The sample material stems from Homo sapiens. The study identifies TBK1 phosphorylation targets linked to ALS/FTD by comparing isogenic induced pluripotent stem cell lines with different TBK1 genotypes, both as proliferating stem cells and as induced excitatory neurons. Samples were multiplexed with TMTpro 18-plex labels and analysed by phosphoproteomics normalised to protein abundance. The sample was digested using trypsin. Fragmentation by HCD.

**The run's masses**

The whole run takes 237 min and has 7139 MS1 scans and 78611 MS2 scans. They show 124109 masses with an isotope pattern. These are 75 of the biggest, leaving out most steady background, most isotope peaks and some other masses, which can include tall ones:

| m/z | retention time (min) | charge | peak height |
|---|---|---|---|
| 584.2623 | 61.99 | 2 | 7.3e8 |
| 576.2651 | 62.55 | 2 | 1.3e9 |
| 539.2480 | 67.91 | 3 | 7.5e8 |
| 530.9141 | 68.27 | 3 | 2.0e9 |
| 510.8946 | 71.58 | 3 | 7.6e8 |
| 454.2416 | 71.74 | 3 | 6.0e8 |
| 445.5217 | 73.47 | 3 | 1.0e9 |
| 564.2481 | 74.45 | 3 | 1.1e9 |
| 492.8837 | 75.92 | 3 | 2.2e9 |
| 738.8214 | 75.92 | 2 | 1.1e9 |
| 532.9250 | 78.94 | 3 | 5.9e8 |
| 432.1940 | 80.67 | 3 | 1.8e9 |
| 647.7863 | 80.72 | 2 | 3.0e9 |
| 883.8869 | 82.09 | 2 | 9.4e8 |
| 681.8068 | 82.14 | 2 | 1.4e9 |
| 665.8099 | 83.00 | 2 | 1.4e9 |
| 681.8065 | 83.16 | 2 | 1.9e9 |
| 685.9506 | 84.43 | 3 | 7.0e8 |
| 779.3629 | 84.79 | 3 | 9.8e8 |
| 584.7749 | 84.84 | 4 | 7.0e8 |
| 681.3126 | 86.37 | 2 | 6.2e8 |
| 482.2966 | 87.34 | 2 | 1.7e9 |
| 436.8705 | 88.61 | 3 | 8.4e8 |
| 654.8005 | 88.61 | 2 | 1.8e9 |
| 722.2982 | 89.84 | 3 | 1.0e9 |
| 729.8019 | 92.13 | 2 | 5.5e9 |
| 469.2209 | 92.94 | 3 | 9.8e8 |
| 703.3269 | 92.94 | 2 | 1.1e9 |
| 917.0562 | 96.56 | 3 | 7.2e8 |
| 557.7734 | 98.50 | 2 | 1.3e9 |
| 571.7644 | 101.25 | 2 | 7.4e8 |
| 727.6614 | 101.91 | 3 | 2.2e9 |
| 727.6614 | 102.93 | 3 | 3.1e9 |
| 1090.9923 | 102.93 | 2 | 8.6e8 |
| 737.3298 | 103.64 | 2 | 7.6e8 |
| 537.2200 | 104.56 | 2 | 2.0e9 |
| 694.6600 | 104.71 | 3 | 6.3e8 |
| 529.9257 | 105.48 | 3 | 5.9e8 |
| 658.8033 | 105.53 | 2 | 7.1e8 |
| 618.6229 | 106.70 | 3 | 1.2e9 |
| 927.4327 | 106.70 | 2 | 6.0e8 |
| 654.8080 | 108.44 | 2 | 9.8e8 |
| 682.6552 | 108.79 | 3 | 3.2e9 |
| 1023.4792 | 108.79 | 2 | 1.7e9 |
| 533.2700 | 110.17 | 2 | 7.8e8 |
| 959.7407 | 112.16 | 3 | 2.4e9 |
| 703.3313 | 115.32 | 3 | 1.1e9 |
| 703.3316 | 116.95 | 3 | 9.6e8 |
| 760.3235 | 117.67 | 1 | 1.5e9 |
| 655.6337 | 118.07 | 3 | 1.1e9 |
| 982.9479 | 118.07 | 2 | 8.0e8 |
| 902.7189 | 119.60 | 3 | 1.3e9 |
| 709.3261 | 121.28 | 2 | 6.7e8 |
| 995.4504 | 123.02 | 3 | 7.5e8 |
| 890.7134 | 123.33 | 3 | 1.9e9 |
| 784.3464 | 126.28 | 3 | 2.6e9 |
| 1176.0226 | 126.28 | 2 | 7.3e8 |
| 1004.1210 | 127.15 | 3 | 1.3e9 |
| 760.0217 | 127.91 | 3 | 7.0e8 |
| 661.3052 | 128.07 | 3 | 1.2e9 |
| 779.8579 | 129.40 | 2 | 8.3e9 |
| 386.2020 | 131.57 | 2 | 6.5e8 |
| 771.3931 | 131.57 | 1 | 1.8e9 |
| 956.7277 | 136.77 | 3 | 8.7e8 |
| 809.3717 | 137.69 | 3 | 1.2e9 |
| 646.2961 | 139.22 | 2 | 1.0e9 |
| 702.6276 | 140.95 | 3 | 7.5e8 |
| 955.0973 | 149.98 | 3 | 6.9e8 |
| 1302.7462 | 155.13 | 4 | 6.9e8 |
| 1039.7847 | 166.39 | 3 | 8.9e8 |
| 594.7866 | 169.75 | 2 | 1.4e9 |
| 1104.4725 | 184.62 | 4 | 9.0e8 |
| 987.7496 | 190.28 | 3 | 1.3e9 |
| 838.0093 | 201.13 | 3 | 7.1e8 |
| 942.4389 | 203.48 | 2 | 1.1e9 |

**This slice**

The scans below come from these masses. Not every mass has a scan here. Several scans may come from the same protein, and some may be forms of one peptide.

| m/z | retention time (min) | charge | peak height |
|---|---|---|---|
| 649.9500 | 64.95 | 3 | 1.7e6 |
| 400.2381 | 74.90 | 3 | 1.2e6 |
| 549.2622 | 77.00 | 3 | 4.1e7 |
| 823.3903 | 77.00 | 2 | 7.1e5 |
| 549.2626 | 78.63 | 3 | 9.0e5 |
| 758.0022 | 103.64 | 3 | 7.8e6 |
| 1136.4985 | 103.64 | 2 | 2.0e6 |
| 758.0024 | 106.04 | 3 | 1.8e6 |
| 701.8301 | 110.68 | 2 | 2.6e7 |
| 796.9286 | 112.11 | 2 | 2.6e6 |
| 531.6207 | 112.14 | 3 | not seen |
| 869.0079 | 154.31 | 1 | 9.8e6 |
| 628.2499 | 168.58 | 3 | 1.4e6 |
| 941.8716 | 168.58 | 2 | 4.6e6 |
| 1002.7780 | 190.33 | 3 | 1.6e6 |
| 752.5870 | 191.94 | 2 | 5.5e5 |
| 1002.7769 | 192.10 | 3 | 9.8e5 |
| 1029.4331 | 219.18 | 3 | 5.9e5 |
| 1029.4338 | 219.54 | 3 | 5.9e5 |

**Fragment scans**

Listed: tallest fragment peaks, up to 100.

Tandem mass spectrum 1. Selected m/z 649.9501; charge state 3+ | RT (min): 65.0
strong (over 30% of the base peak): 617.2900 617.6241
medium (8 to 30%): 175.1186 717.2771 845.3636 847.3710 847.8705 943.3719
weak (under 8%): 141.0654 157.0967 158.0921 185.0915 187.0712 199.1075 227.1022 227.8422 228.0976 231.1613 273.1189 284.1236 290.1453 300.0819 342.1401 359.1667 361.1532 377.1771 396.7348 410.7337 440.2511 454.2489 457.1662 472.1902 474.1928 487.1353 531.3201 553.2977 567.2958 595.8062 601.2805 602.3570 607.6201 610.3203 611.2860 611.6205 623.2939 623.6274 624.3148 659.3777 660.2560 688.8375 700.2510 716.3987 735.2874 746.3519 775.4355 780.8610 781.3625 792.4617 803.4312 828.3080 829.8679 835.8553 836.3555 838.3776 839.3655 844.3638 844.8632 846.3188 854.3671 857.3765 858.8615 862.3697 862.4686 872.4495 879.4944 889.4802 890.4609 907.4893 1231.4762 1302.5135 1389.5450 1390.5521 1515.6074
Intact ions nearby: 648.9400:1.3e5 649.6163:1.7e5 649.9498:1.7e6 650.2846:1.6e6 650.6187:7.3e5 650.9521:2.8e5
Sequence: [TMTpro]-RSAGGSSPEGGEDS[Phospho]DR, 0.99
Fragment annotation:
157.0967	internal SP-CO
158.0921	y1-NH3
175.1186	y1
185.0915	internal SP
187.0712	internal EG
199.1075	internal PE-CO
227.1022	internal PE
231.1613	b1 2+
273.1189	y2-NH3
284.1236	internal PEG
290.1453	y2
359.1667	y3-H3PO4
410.7337	b6 2+
454.2489	b7 2+
472.1902	y9-H3PO4 2+
474.1928	y4-H3PO4
531.3201	b2-NH3
567.2958	b9 2+
595.8062	b10 2+
602.3570	b3-NH3
617.2900	p-H3PO4 3+
617.6241	p-H3PO4 3+ isotope
624.3148	b11 2+
659.3777	b4-NH3
660.2560	y6-H3PO4
688.8375	b12 2+
716.3987	b5-NH3
717.2771	y7-H3PO4
746.3519	b13 2+
780.8610	b14-H3PO4 2+
781.3625	b14-H3PO4 2+ isotope
803.4312	b6-NH3
838.3776	b15-H3PO4 2+
846.3188	y8-H3PO4
879.4944	a7
889.4802	b7-H2O
890.4609	b7-NH3
907.4893	b7
943.3719	y9-H3PO4
1231.4762	y13-H3PO4
1302.5135	y14-H3PO4
1389.5450	y15-H3PO4
1390.5521	y15-H3PO4 isotope

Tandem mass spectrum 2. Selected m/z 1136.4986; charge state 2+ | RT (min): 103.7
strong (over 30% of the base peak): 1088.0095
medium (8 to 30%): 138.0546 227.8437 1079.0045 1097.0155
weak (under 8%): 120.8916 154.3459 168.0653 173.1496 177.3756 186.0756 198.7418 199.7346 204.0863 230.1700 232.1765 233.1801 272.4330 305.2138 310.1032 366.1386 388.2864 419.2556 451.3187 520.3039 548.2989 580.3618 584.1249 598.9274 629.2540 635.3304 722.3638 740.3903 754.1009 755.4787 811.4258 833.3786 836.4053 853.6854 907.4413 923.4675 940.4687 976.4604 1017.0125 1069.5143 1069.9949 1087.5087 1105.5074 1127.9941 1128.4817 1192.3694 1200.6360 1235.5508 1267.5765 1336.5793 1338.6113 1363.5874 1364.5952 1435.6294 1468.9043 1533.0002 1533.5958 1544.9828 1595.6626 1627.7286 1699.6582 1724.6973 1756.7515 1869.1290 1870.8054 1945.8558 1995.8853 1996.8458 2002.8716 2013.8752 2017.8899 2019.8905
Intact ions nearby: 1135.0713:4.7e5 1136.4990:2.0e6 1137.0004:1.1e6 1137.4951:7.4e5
Sequence: [TMTpro]-NESSNAS[Phospho]EEEAC[Carbamidomethyl]EK[TMTpro], 0.99
Fragment annotation:
305.2138	intact tag
419.2556	b1
451.3187	y1
520.3039	a2
548.2989	b2
580.3618	y2
635.3304	b3
722.3638	b4
740.3903	y3
811.4258	y4
836.4053	b5
907.4413	b6
940.4687	y5
976.4604	b7-H3PO4
1069.5143	y6
1087.5087	p-H3PO4 2+
1105.5074	b8-H3PO4
1127.9941	p-NH3 2+
1267.5765	y8-H3PO4
1338.6113	y9-H3PO4
1363.5874	b10-H3PO4
1364.5952	b10-H3PO4 isotope
1533.5958	y10-NH3
1724.6973	y12

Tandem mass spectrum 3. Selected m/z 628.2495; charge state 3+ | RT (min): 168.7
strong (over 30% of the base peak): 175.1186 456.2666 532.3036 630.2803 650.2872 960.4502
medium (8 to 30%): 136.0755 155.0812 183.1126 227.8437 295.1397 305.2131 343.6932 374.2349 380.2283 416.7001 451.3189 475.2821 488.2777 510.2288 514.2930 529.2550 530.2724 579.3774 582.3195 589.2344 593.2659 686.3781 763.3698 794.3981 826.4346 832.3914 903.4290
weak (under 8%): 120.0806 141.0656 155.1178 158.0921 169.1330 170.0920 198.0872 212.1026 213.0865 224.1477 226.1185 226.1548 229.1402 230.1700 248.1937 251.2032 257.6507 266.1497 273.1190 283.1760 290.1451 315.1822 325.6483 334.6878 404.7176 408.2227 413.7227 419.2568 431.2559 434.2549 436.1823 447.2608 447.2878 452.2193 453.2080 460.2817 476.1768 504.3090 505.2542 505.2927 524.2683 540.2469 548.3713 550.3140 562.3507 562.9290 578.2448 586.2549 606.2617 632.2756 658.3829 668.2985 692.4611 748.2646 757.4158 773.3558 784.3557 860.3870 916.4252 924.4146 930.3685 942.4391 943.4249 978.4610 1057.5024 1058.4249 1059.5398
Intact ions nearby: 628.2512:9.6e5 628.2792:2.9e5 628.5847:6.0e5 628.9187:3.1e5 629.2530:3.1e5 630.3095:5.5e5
Sequence: [TMTpro]-S[Phospho]TGPGAS[Phospho]LGT[Phospho]GYDR, 0.85; [TMTpro]-ST[Phospho]GPGAS[Phospho]LGT[Phospho]GYDR, 0.10
These differ only in where the modification sits.
Fragment annotation for the first candidate:
136.0755	immonium Y
155.0812	internal GP
158.0921	y1-NH3
175.1186	y1
212.1026	internal GPG
226.1185	internal PGA
273.1190	y2-NH3
290.1451	y2
305.2131	intact tag
325.6483	y6-H3PO4 2+
436.1823	y3-NH3
453.2080	y3
475.2821	b2-H3PO4
510.2288	y4
532.3036	b3-H3PO4
578.2448	y11-H3PO4 2+
593.2659	y5-H3PO4
630.2803	b3
650.2872	y6-H3PO4
686.3781	b5-H3PO4
748.2646	y6
757.4158	b6-H3PO4
763.3698	y7-H3PO4
784.3557	b5
924.4146	b7-H3PO4
930.3685	y8-H3PO4
1058.4249	y10-H3PO4

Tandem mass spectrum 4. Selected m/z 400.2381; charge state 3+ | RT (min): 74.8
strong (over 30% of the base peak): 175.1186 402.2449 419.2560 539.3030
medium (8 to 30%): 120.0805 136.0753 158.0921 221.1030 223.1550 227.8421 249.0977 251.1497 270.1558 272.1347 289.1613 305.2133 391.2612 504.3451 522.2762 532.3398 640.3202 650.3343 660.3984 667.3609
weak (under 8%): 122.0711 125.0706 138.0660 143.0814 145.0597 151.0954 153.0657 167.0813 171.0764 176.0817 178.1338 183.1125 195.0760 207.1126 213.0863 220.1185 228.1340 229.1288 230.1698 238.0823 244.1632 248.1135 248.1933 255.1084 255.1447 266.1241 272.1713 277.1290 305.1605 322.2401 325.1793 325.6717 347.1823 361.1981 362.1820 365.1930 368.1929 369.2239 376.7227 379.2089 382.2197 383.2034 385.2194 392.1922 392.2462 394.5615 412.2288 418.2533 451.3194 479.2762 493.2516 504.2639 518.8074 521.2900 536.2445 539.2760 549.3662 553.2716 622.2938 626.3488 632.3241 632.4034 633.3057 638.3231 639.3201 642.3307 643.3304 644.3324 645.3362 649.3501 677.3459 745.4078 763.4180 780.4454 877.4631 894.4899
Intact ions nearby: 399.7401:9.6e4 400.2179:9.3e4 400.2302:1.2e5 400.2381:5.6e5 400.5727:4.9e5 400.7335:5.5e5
Sequence: [TMTpro]-NIQHINR, 0.98
Fragment annotation:
158.0921	y1-NH3
175.1186	y1
223.1550	internal HI-CO
228.1340	internal IN
251.1497	internal HI
266.1241	internal QH
270.1558	y4 2+
272.1347	y2-NH3
289.1613	y2
305.2133	intact tag
325.6717	y5-NH3 2+
365.1930	internal HIN
379.2089	internal IQH
385.2194	y3-NH3
391.2612	a1
394.5615	p-NH3 3+
402.2449	y3
419.2560	b1
493.2516	internal QHIN
504.3451	a2
521.2900	y4-H2O
522.2762	y4-NH3
532.3398	b2
539.3030	y4
632.4034	a3
650.3343	y5-NH3
660.3984	b3
667.3609	y5
763.4180	y6-NH3
780.4454	y6

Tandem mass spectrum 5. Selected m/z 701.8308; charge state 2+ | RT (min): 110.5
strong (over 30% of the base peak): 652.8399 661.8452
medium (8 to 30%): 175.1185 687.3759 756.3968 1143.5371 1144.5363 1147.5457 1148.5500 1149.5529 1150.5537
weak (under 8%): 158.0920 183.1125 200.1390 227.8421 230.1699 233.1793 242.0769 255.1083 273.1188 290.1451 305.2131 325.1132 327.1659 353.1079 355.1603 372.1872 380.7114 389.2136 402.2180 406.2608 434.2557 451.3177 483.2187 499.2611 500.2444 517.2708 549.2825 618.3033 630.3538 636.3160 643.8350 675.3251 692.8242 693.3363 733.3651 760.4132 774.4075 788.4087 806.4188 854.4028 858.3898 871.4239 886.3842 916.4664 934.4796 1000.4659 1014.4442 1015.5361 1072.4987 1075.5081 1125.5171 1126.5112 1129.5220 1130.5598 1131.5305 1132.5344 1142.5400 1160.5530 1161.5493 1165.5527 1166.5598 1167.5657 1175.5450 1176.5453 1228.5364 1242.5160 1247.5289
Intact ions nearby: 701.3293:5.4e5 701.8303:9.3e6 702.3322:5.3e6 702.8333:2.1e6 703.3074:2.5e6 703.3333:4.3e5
Sequence: [TMTpro]-EDS[Phospho]GIQVDR, 0.99
Fragment annotation:
158.0920	y1-NH3
175.1185	y1
273.1188	y2-NH3
290.1451	y2
305.2131	intact tag
372.1872	y3-NH3
389.2136	y3
406.2608	a1
434.2557	b1
499.2611	y4-H2O
500.2444	y4-NH3
517.2708	y4
549.2825	b2
618.3033	b3-H3PO4
630.3538	y5
652.8399	p-H3PO4 2+
675.3251	b4-H3PO4
687.3759	y6
692.8242	p-H2O 2+
756.3968	y7-H3PO4
788.4087	b5-H3PO4
858.3898	a5
871.4239	y8-H3PO4
886.3842	b5
916.4664	b6-H3PO4
1014.4442	b6
1015.5361	b7-H3PO4
1130.5598	b8-H3PO4
1228.5364	b8

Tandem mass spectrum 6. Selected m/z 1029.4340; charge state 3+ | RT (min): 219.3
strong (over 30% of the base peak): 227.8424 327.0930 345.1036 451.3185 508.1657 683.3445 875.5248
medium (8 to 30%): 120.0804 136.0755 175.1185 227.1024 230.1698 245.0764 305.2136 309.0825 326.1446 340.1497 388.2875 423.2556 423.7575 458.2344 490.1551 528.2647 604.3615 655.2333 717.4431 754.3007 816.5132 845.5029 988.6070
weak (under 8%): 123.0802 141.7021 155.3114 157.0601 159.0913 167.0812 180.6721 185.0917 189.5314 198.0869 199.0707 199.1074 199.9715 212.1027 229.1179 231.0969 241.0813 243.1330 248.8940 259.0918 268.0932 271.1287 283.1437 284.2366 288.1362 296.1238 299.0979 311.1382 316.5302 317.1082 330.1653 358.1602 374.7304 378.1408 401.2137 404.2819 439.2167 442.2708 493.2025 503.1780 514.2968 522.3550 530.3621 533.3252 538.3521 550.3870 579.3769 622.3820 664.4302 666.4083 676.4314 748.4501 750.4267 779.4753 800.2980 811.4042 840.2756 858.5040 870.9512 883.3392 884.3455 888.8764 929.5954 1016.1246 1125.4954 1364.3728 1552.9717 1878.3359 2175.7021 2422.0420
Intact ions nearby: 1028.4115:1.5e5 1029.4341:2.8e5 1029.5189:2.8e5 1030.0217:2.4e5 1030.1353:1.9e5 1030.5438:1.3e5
Sequence: [TMTpro]-VEAIVIS[Phospho]DEET[Phospho]DVS[Phospho]DEQPQGPER, 0.80; something else, 0.20
Fragment annotation:
175.1185	y1
305.2136	intact tag
401.2137	y3
404.2819	b1
458.2344	y4
533.3252	b2
604.3615	b3
683.3445	y6
717.4431	b4
811.4042	y7
816.5132	b5
929.5954	b6

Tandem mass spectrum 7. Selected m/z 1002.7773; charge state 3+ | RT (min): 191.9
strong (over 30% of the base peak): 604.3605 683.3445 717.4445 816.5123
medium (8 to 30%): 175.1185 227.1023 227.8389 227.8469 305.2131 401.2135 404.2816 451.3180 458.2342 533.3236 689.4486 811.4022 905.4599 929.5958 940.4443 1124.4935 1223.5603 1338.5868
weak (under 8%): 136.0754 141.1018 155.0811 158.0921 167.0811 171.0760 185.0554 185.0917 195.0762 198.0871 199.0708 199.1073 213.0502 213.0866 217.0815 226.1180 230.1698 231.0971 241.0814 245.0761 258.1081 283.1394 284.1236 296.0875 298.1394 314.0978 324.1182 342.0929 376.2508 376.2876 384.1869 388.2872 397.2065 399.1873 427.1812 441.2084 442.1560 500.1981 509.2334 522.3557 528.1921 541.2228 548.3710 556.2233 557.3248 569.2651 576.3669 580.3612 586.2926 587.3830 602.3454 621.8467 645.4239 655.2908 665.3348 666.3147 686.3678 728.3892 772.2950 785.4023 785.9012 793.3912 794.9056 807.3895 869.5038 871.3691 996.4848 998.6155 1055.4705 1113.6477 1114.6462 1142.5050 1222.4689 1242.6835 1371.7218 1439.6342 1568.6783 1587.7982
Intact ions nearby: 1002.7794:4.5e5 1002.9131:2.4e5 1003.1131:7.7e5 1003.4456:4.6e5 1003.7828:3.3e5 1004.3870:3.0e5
Sequence: [TMTpro]-VEAIVIS[Phospho]DEETDVS[Phospho]DEQPQGPER, 0.99
Fragment annotation:
155.0811	internal GP
158.0921	y1-NH3
175.1185	y1
199.0708	internal TD-H2O
199.1073	internal PE-CO
213.0866	internal ET-H2O
217.0815	internal TD
226.1180	internal QP
227.1023	internal PE
231.0971	internal ET
245.0761	internal DE
258.1081	internal EQ
283.1394	internal PQG
284.1236	internal GPE
305.2131	intact tag
376.2876	a1
384.1869	y3-NH3
401.2135	y3
404.2816	b1
441.2084	y4-NH3
458.2342	y4
509.2334	internal PQGPE
533.3236	b2
569.2651	y5-NH3
576.3669	a3
586.2926	y5
604.3605	b3
665.3348	y6-H2O
666.3147	y6-NH3
683.3445	y6
689.4486	a4
717.4445	b4
793.3912	y7-H2O
811.4022	y7
816.5123	b5
929.5958	b6
940.4443	y8
998.6155	b7-H3PO4
1055.4705	y9
1113.6477	b8-H3PO4
1114.6462	b8-H3PO4 isotope
1124.4935	y10-H3PO4
1222.4689	y10
1223.5603	y11-H3PO4
1242.6835	b9-H3PO4
1338.5868	y12-H3PO4
1371.7218	b10-H3PO4
1439.6342	y13-H3PO4
1568.6783	y14-H3PO4
1587.7982	b12-H3PO4

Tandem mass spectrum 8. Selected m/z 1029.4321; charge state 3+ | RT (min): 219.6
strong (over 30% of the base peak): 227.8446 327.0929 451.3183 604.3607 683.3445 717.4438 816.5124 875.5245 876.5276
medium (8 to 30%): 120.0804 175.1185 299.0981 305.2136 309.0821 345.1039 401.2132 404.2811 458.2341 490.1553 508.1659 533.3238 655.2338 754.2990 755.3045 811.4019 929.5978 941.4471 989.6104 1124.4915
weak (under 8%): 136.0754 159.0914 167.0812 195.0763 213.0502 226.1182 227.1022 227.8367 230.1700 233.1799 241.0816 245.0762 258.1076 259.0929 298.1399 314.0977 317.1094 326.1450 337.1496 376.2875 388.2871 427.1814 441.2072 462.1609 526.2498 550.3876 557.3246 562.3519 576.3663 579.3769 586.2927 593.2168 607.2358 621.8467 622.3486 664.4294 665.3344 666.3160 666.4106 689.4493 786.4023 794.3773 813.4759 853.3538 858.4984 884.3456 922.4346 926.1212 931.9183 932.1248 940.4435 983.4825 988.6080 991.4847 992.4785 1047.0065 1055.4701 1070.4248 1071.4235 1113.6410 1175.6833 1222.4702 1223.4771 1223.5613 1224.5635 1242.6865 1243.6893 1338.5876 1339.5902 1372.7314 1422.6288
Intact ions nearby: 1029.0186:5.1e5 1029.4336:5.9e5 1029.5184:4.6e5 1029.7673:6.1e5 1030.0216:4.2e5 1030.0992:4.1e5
Relative to scan 7, the neutral mass is about 79.96 Da heavier. Recurring here: scan 7's y3, y4, y5, y6, y7, y8, y9 and y10.
Sequence: [TMTpro]-VEAIVIS[Phospho]DEET[Phospho]DVS[Phospho]DEQPQGPER, 0.98
Fragment annotation:
175.1185	y1
226.1182	internal QP
227.1022	internal PE
241.0816	internal EE-H2O
245.0762	internal DE
258.1076	internal EQ
259.0929	internal EE
305.2136	intact tag
376.2875	a1
401.2132	y3
404.2811	b1
441.2072	y4-NH3
458.2341	y4
533.3238	b2
576.3663	a3
586.2927	y5
604.3607	b3
665.3344	y6-H2O
666.3160	y6-NH3
683.3445	y6
689.4493	a4
717.4438	b4
794.3773	y7-NH3
811.4019	y7
816.5124	b5
922.4346	y8-H2O
929.5978	b6
940.4435	y8
1055.4701	y9
1113.6410	b8-H3PO4
1124.4915	y10-H3PO4
1222.4702	y10
1223.4771	y10 isotope
1223.5613	y11-H3PO4
1224.5635	y11-H3PO4 isotope
1242.6865	b9-H3PO4
1243.6893	b9-H3PO4 isotope
1338.5876	y12-H3PO4

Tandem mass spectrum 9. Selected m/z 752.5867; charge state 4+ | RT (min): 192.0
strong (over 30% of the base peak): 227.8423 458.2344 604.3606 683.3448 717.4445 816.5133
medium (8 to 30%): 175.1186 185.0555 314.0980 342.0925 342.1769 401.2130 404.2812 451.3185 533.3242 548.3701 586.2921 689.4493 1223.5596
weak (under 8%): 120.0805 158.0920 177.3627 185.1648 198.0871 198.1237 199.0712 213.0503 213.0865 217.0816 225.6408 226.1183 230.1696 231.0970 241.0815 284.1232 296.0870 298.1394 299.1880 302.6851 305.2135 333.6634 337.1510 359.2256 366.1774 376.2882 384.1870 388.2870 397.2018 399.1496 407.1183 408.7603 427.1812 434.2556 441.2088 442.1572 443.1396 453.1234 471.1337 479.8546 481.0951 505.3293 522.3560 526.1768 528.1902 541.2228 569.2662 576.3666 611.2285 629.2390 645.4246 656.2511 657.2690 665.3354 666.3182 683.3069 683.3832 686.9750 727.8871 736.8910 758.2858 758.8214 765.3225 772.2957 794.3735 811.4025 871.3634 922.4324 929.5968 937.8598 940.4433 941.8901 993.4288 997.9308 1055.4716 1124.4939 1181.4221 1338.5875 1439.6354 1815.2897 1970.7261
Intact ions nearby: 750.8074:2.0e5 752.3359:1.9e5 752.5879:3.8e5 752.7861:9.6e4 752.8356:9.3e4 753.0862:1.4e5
Sequence: [TMTpro]-VEAIVIS[Phospho]DEETDVS[Phospho]DEQPQGPER with an M+1 precursor, 0.95
Fragment annotation:
158.0920	y1-NH3
175.1186	y1
198.1237	internal QP-CO
199.0712	internal TD-H2O
213.0865	internal ET-H2O
217.0816	internal TD
226.1183	internal QP
231.0970	internal ET
284.1232	internal GPE
305.2135	intact tag
333.6634	y6-NH3 2+
342.1769	y6 2+
376.2882	a1
384.1870	y3-NH3
397.2018	y7-H2O 2+
401.2130	y3
404.2812	b1
441.2088	y4-NH3
458.2344	y4
505.3293	a2
533.3242	b2
569.2662	y5-NH3
576.3666	a3
586.2921	y5
604.3606	b3
665.3354	y6-H2O
666.3182	y6-NH3
683.3448	y6
689.4493	a4
717.4445	b4
794.3735	y7-NH3
811.4025	y7
816.5133	b5
922.4324	y8-H2O
929.5968	b6
940.4433	y8
1055.4716	y9
1124.4939	y10-H3PO4
1223.5596	y11-H3PO4
1338.5875	y12-H3PO4
1439.6354	y13-H3PO4

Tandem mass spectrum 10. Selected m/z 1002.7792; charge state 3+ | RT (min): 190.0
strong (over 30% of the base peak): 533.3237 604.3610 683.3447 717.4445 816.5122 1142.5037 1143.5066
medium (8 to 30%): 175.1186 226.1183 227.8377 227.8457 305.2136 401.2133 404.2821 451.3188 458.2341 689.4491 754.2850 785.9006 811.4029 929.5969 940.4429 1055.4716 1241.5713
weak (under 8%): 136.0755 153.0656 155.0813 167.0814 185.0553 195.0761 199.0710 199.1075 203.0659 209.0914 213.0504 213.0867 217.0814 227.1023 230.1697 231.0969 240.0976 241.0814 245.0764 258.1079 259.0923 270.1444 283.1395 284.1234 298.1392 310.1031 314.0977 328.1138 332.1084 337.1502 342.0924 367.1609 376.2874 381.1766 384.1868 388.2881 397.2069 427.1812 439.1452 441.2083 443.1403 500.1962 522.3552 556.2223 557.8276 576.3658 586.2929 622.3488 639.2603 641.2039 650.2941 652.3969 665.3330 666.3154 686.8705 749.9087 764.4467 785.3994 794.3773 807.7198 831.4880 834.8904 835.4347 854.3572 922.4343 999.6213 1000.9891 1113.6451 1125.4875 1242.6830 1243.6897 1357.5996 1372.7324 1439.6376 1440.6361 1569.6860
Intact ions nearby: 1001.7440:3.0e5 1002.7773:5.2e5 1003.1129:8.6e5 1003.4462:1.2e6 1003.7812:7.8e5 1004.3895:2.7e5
Same precursor as scan 7, but 2 min earlier. A modification may sit on another residue here, which would move the fragments between the two sites. Recurring here: that scan's y1, y3, y4, y5, y6, y7, y8 and y9.
Sequence: [TMTpro]-VEAIVIS[Phospho]DEET[Phospho]DVSDEQPQGPER, 0.99
Fragment annotation:
155.0813	internal GP
175.1186	y1
185.0553	internal SD-H2O
199.1075	internal PE-CO
203.0659	internal SD
209.0914	internal PE-H2O
217.0814	internal DE-CO
226.1183	internal QP
227.1023	internal PE
231.0969	internal EE-CO
240.0976	internal EQ-H2O
241.0814	internal EE-H2O
245.0764	internal DE
258.1079	internal EQ
259.0923	internal EE
283.1395	internal PQG
284.1234	internal GPE
305.2136	intact tag
314.0977	internal SDE-H2O
332.1084	internal SDE
376.2874	a1
384.1868	y3-NH3
401.2133	y3
404.2821	b1
441.2083	y4-NH3
458.2341	y4
533.3237	b2
576.3658	a3
586.2929	y5
604.3610	b3
665.3330	y6-H2O
666.3154	y6-NH3
683.3447	y6
689.4491	a4
717.4445	b4
794.3773	y7-NH3
811.4029	y7
816.5122	b5
922.4343	y8-H2O
929.5969	b6
940.4429	y8
1055.4716	y9
1113.6451	b8-H3PO4
1125.4875	y10-NH3
1142.5037	y10
1143.5066	y10 isotope
1241.5713	y11
1242.6830	b9-H3PO4
1243.6897	b9-H3PO4 isotope
1439.6376	y13-H3PO4
1440.6361	y13-H3PO4 isotope

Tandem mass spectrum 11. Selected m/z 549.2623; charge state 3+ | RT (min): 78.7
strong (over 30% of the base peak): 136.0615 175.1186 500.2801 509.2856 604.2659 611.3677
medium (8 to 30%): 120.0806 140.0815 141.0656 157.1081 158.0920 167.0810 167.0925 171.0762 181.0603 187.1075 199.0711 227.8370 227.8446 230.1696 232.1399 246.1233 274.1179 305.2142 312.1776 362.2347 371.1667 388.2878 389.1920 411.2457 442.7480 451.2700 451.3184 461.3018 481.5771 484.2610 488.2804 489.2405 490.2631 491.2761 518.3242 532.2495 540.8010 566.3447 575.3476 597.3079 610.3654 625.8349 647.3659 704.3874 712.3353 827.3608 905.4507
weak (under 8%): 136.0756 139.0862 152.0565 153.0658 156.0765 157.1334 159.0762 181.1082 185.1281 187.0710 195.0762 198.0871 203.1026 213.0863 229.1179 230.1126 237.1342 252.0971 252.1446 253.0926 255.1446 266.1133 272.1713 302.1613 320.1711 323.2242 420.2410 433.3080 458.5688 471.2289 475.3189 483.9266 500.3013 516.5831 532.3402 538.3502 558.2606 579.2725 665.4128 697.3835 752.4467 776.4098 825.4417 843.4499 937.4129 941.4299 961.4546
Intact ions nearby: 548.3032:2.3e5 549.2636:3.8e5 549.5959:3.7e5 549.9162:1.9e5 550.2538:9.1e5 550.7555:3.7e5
Sequence: [TMTpro]-GIGDEEHDQEGR, 0.99
Fragment annotation:
157.1081	y1-H2O
158.0920	y1-NH3
175.1186	y1
232.1399	y2
305.2142	intact tag
362.2347	b1
371.1667	y6 2+
471.2289	y4-H2O
475.3189	b2
489.2405	y4
532.3402	b3
579.2725	b8 2+
604.2659	y5
647.3659	b4
776.4098	b5
905.4507	b6

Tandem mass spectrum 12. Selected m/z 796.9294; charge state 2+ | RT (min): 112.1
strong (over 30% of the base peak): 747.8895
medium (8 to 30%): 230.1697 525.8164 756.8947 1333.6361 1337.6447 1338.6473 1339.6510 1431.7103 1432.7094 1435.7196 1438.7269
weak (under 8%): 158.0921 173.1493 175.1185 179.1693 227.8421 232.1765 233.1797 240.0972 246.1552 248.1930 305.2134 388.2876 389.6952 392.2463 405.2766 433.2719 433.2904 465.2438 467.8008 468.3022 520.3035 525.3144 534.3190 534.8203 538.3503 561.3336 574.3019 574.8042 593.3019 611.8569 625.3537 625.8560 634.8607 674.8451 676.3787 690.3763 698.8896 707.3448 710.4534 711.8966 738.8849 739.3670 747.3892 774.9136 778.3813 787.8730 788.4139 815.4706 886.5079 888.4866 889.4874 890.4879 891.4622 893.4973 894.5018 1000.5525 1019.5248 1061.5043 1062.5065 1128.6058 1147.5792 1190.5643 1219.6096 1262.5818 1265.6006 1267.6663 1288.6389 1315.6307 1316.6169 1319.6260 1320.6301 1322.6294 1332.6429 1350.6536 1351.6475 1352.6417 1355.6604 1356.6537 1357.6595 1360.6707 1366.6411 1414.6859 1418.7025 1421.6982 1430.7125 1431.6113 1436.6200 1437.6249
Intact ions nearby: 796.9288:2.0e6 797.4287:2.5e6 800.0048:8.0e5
Sequence: [TMTpro]-C[Carbamidomethyl]QNALQQVTAR, 0.90
Fragment annotation:
158.0921	y1-NH3
175.1185	y1
246.1552	y2
305.2134	intact tag
465.2438	b1
593.3019	b2
707.3448	b3
778.3813	b4
788.4139	p-NH3 2+
815.4706	y7
886.5079	y8
891.4622	b5
1000.5525	y9
1019.5248	b6
1128.6058	y10
1147.5792	b7

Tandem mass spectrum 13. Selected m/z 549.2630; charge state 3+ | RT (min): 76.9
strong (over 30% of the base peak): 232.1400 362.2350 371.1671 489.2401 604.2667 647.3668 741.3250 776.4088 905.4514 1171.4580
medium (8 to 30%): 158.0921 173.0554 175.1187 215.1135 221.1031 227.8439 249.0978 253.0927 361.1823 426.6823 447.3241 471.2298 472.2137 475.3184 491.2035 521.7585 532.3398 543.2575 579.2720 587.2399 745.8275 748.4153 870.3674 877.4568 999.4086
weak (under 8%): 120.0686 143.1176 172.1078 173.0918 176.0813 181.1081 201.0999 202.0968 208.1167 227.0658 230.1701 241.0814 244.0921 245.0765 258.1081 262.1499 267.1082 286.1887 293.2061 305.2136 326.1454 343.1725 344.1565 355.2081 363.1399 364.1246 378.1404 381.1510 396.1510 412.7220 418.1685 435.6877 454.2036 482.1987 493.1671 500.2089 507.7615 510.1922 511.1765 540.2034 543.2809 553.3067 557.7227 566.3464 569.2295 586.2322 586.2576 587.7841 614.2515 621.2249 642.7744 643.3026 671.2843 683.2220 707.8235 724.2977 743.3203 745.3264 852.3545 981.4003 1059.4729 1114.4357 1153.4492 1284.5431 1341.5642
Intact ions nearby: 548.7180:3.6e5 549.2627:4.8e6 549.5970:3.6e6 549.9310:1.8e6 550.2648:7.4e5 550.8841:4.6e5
Same precursor as scan 11, but 2 min earlier. The peaks in common include scan 11's b5, b6, b8 2+, y1, y2, y4, y5 and y6 2+.
Sequence: [TMTpro]-GIGDEEHDQEGR, 0.99
Fragment annotation:
158.0921	y1-NH3
173.0554	internal GD
175.1187	y1
215.1135	y2-NH3
227.0658	internal DE-H2O
232.1400	y2
244.0921	internal DQ
245.0765	internal DE
249.0978	internal EH-H2O
253.0927	internal HD
258.1081	internal QE
267.1082	internal EH
305.2136	intact tag
343.1725	y3-H2O
344.1565	y3-NH3
361.1823	y3
362.2350	b1
371.1671	y6 2+
378.1404	internal EEH-H2O
381.1510	internal HDQ
396.1510	internal EEH
426.6823	y7-H2O 2+
435.6877	y7 2+
447.3241	a2
471.2298	y4-H2O
472.2137	y4-NH3
475.3184	b2
489.2401	y4
491.2035	y8-H2O 2+
500.2089	y8 2+
510.1922	internal EHDQ
511.1765	internal DEEH
521.7585	b7 2+
532.3398	b3
543.2575	p-H2O 3+
557.7227	y9 2+
579.2720	b8 2+
586.2322	y10 2+
586.2576	y5-H2O
587.2399	y5-NH3
604.2667	y5
642.7744	y11 2+
643.3026	b9 2+
647.3668	b4
707.8235	b10 2+
724.2977	y6-NH3
741.3250	y6
748.4153	a5
776.4088	b5
852.3545	y7-H2O
870.3674	y7
877.4568	a6
905.4514	b6
981.4003	y8-H2O
999.4086	y8
1114.4357	y9
1153.4492	y10-H2O
1171.4580	y10
1284.5431	y11

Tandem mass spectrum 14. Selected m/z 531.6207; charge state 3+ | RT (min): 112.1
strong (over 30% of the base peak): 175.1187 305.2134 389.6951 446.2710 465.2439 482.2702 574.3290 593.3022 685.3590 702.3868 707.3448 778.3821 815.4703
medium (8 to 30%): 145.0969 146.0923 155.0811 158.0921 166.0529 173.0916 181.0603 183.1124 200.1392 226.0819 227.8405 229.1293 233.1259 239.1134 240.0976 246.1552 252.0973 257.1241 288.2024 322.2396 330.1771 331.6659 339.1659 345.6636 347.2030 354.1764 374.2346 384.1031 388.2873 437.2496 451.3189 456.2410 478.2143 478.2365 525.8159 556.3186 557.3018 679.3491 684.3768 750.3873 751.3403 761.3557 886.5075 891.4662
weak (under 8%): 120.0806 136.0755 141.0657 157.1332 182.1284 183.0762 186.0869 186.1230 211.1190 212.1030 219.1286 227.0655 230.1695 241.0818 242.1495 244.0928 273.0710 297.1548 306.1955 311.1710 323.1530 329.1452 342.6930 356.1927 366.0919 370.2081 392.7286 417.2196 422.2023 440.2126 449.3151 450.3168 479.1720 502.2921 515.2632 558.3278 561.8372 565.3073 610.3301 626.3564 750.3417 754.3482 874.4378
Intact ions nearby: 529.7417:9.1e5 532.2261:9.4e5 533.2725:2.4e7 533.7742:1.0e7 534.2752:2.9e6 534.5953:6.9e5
The same neutral mass as scan 12, at another charge and at about the same time. The peaks in common include that scan's b2, b3, b4, b5, y1, y2, y7 and y8.
Sequence: [TMTpro]-C[Carbamidomethyl]QNALQQVTAR, 0.99
Fragment annotation:
145.0969	internal TA-CO
155.0811	internal TA-H2O
158.0921	y1-NH3
173.0916	internal TA
175.1187	y1
186.0869	internal NA
229.1293	y2-NH3
242.1495	internal LQ
246.1552	y2
257.1241	internal QQ
305.2134	intact tag
330.1771	y3-NH3
342.6930	y6-H2O 2+
347.2030	y3
356.1927	internal QQV
370.2081	internal LQQ
437.2496	a1
446.2710	y4
465.2439	b1
556.3186	y5-H2O
557.3018	y5-NH3
565.3073	a2
574.3290	y5
593.3022	b2
679.3491	a3
684.3768	y6-H2O
685.3590	y6-NH3
702.3868	y6
707.3448	b3
750.3873	a4
761.3557	b4-NH3
778.3821	b4
815.4703	y7
874.4378	b5-NH3
886.5075	y8
891.4662	b5

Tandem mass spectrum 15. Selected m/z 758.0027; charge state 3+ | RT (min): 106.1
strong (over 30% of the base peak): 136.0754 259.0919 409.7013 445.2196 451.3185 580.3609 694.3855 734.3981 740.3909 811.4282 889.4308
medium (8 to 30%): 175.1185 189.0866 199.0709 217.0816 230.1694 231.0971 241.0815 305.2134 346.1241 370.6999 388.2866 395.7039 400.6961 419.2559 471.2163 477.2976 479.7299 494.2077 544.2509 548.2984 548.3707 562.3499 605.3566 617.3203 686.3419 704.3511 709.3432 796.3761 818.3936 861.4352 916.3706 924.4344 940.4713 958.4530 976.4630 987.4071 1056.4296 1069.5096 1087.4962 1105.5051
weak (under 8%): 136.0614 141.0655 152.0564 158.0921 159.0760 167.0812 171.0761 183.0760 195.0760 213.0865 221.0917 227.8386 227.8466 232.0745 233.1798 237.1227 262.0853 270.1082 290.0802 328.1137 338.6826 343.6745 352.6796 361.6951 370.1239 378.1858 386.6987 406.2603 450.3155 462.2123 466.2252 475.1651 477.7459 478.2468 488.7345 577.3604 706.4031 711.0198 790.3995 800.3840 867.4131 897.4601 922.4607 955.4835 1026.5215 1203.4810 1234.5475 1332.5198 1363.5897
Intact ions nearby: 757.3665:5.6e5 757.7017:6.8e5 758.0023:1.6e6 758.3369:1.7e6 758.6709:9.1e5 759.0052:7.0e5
The same neutral mass as scan 2, in a different charge state, but 2 min later. A modification may sit on another residue here, which would move the fragments between the two sites. Shared peaks include scan 2's b1, b2, y1, y2, y3, y4, y5 and y6.
Sequence: [TMTpro]-NES[Phospho]SNASEEEAC[Carbamidomethyl]EK[TMTpro], 0.85; [TMTpro]-NESS[Phospho]NASEEEAC[Carbamidomethyl]EK[TMTpro], 0.10
These differ only in where the modification sits.
Fragment annotation for the first candidate:
305.2134	intact tag
328.1137	internal SEE-H2O
346.1241	internal SEE
361.6951	y3-H2O 2+
370.6999	y3 2+
419.2559	b1
451.3185	y1
475.1651	internal SEEE
548.2984	b2
562.3499	y2-H2O
580.3609	y2
617.3203	b3-H3PO4
704.3511	b4-H3PO4
740.3909	y3
811.4282	y4
818.3936	b5-H3PO4
889.4308	b6-H3PO4
916.3706	b5
922.4607	y5-H2O
940.4713	y5
976.4630	b7-H3PO4
987.4071	b6
1056.4296	b7-H2O
1069.5096	y6
1105.5051	b8-H3PO4
1203.4810	b8
1234.5475	b9-H3PO4
1332.5198	b9
1363.5897	b10-H3PO4

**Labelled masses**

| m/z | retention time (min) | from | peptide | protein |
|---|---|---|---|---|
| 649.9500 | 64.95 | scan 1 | [TMTpro]-RSAGGSSPEGGEDS[Phospho]DR | RANBP3 |
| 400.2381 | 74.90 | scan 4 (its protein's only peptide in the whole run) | [TMTpro]-NIQHINR | YBEY (rests on one peptide) |
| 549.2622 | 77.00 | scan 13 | [TMTpro]-GIGDEEHDQEGR | APEX1 |
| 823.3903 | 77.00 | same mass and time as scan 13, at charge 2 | [TMTpro]-GIGDEEHDQEGR | APEX1 |
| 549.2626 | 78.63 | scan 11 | [TMTpro]-GIGDEEHDQEGR | APEX1 |
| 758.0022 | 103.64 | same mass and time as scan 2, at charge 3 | [TMTpro]-NESSNAS[Phospho]EEEAC[Carbamidomethyl]EK[TMTpro] | RANBP3 |
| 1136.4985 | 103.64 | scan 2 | [TMTpro]-NESSNAS[Phospho]EEEAC[Carbamidomethyl]EK[TMTpro] | RANBP3 |
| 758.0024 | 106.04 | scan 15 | [TMTpro]-NES[Phospho]SNASEEEAC[Carbamidomethyl]EK[TMTpro] (site uncertain) | RANBP3 |
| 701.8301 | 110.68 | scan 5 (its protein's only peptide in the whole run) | [TMTpro]-EDS[Phospho]GIQVDR | TUBGCP5 (rests on one peptide) |
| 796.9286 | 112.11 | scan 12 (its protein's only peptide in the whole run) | [TMTpro]-C[Carbamidomethyl]QNALQQVTAR | GFPT2 (rests on one peptide) |
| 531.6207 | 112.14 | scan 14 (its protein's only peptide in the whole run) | [TMTpro]-C[Carbamidomethyl]QNALQQVTAR | GFPT2 (rests on one peptide) |
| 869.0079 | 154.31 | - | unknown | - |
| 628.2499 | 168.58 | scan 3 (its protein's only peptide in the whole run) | [TMTpro]-S[Phospho]TGPGAS[Phospho]LGT[Phospho]GYDR (site uncertain) | CLDN3 (rests on one peptide) |
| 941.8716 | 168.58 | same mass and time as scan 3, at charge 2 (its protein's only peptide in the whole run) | [TMTpro]-S[Phospho]TGPGAS[Phospho]LGT[Phospho]GYDR (site uncertain) | CLDN3 (rests on one peptide) |
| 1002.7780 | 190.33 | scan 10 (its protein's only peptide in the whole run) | [TMTpro]-VEAIVIS[Phospho]DEET[Phospho]DVSDEQPQGPER | ZBTB3 (rests on one peptide) |
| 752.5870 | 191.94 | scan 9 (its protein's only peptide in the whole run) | [TMTpro]-VEAIVIS[Phospho]DEETDVS[Phospho]DEQPQGPER with an M+1 precursor | ZBTB3 (rests on one peptide) |
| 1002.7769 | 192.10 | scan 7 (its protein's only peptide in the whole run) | [TMTpro]-VEAIVIS[Phospho]DEETDVS[Phospho]DEQPQGPER | ZBTB3 (rests on one peptide) |
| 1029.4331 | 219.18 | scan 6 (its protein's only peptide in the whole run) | [TMTpro]-VEAIVIS[Phospho]DEET[Phospho]DVS[Phospho]DEQPQGPER (uncertain) | ZBTB3, if the peptide is right (rests on one peptide) |
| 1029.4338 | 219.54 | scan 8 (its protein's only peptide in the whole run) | [TMTpro]-VEAIVIS[Phospho]DEET[Phospho]DVS[Phospho]DEQPQGPER | ZBTB3 (rests on one peptide) |

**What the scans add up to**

- Scans 1, 2 and 15: 2 peptides of Ran-binding protein 3 (RANBP3, Q9H6Z4). These scans cover residues 95-110 and 238-251 of its 567 residues.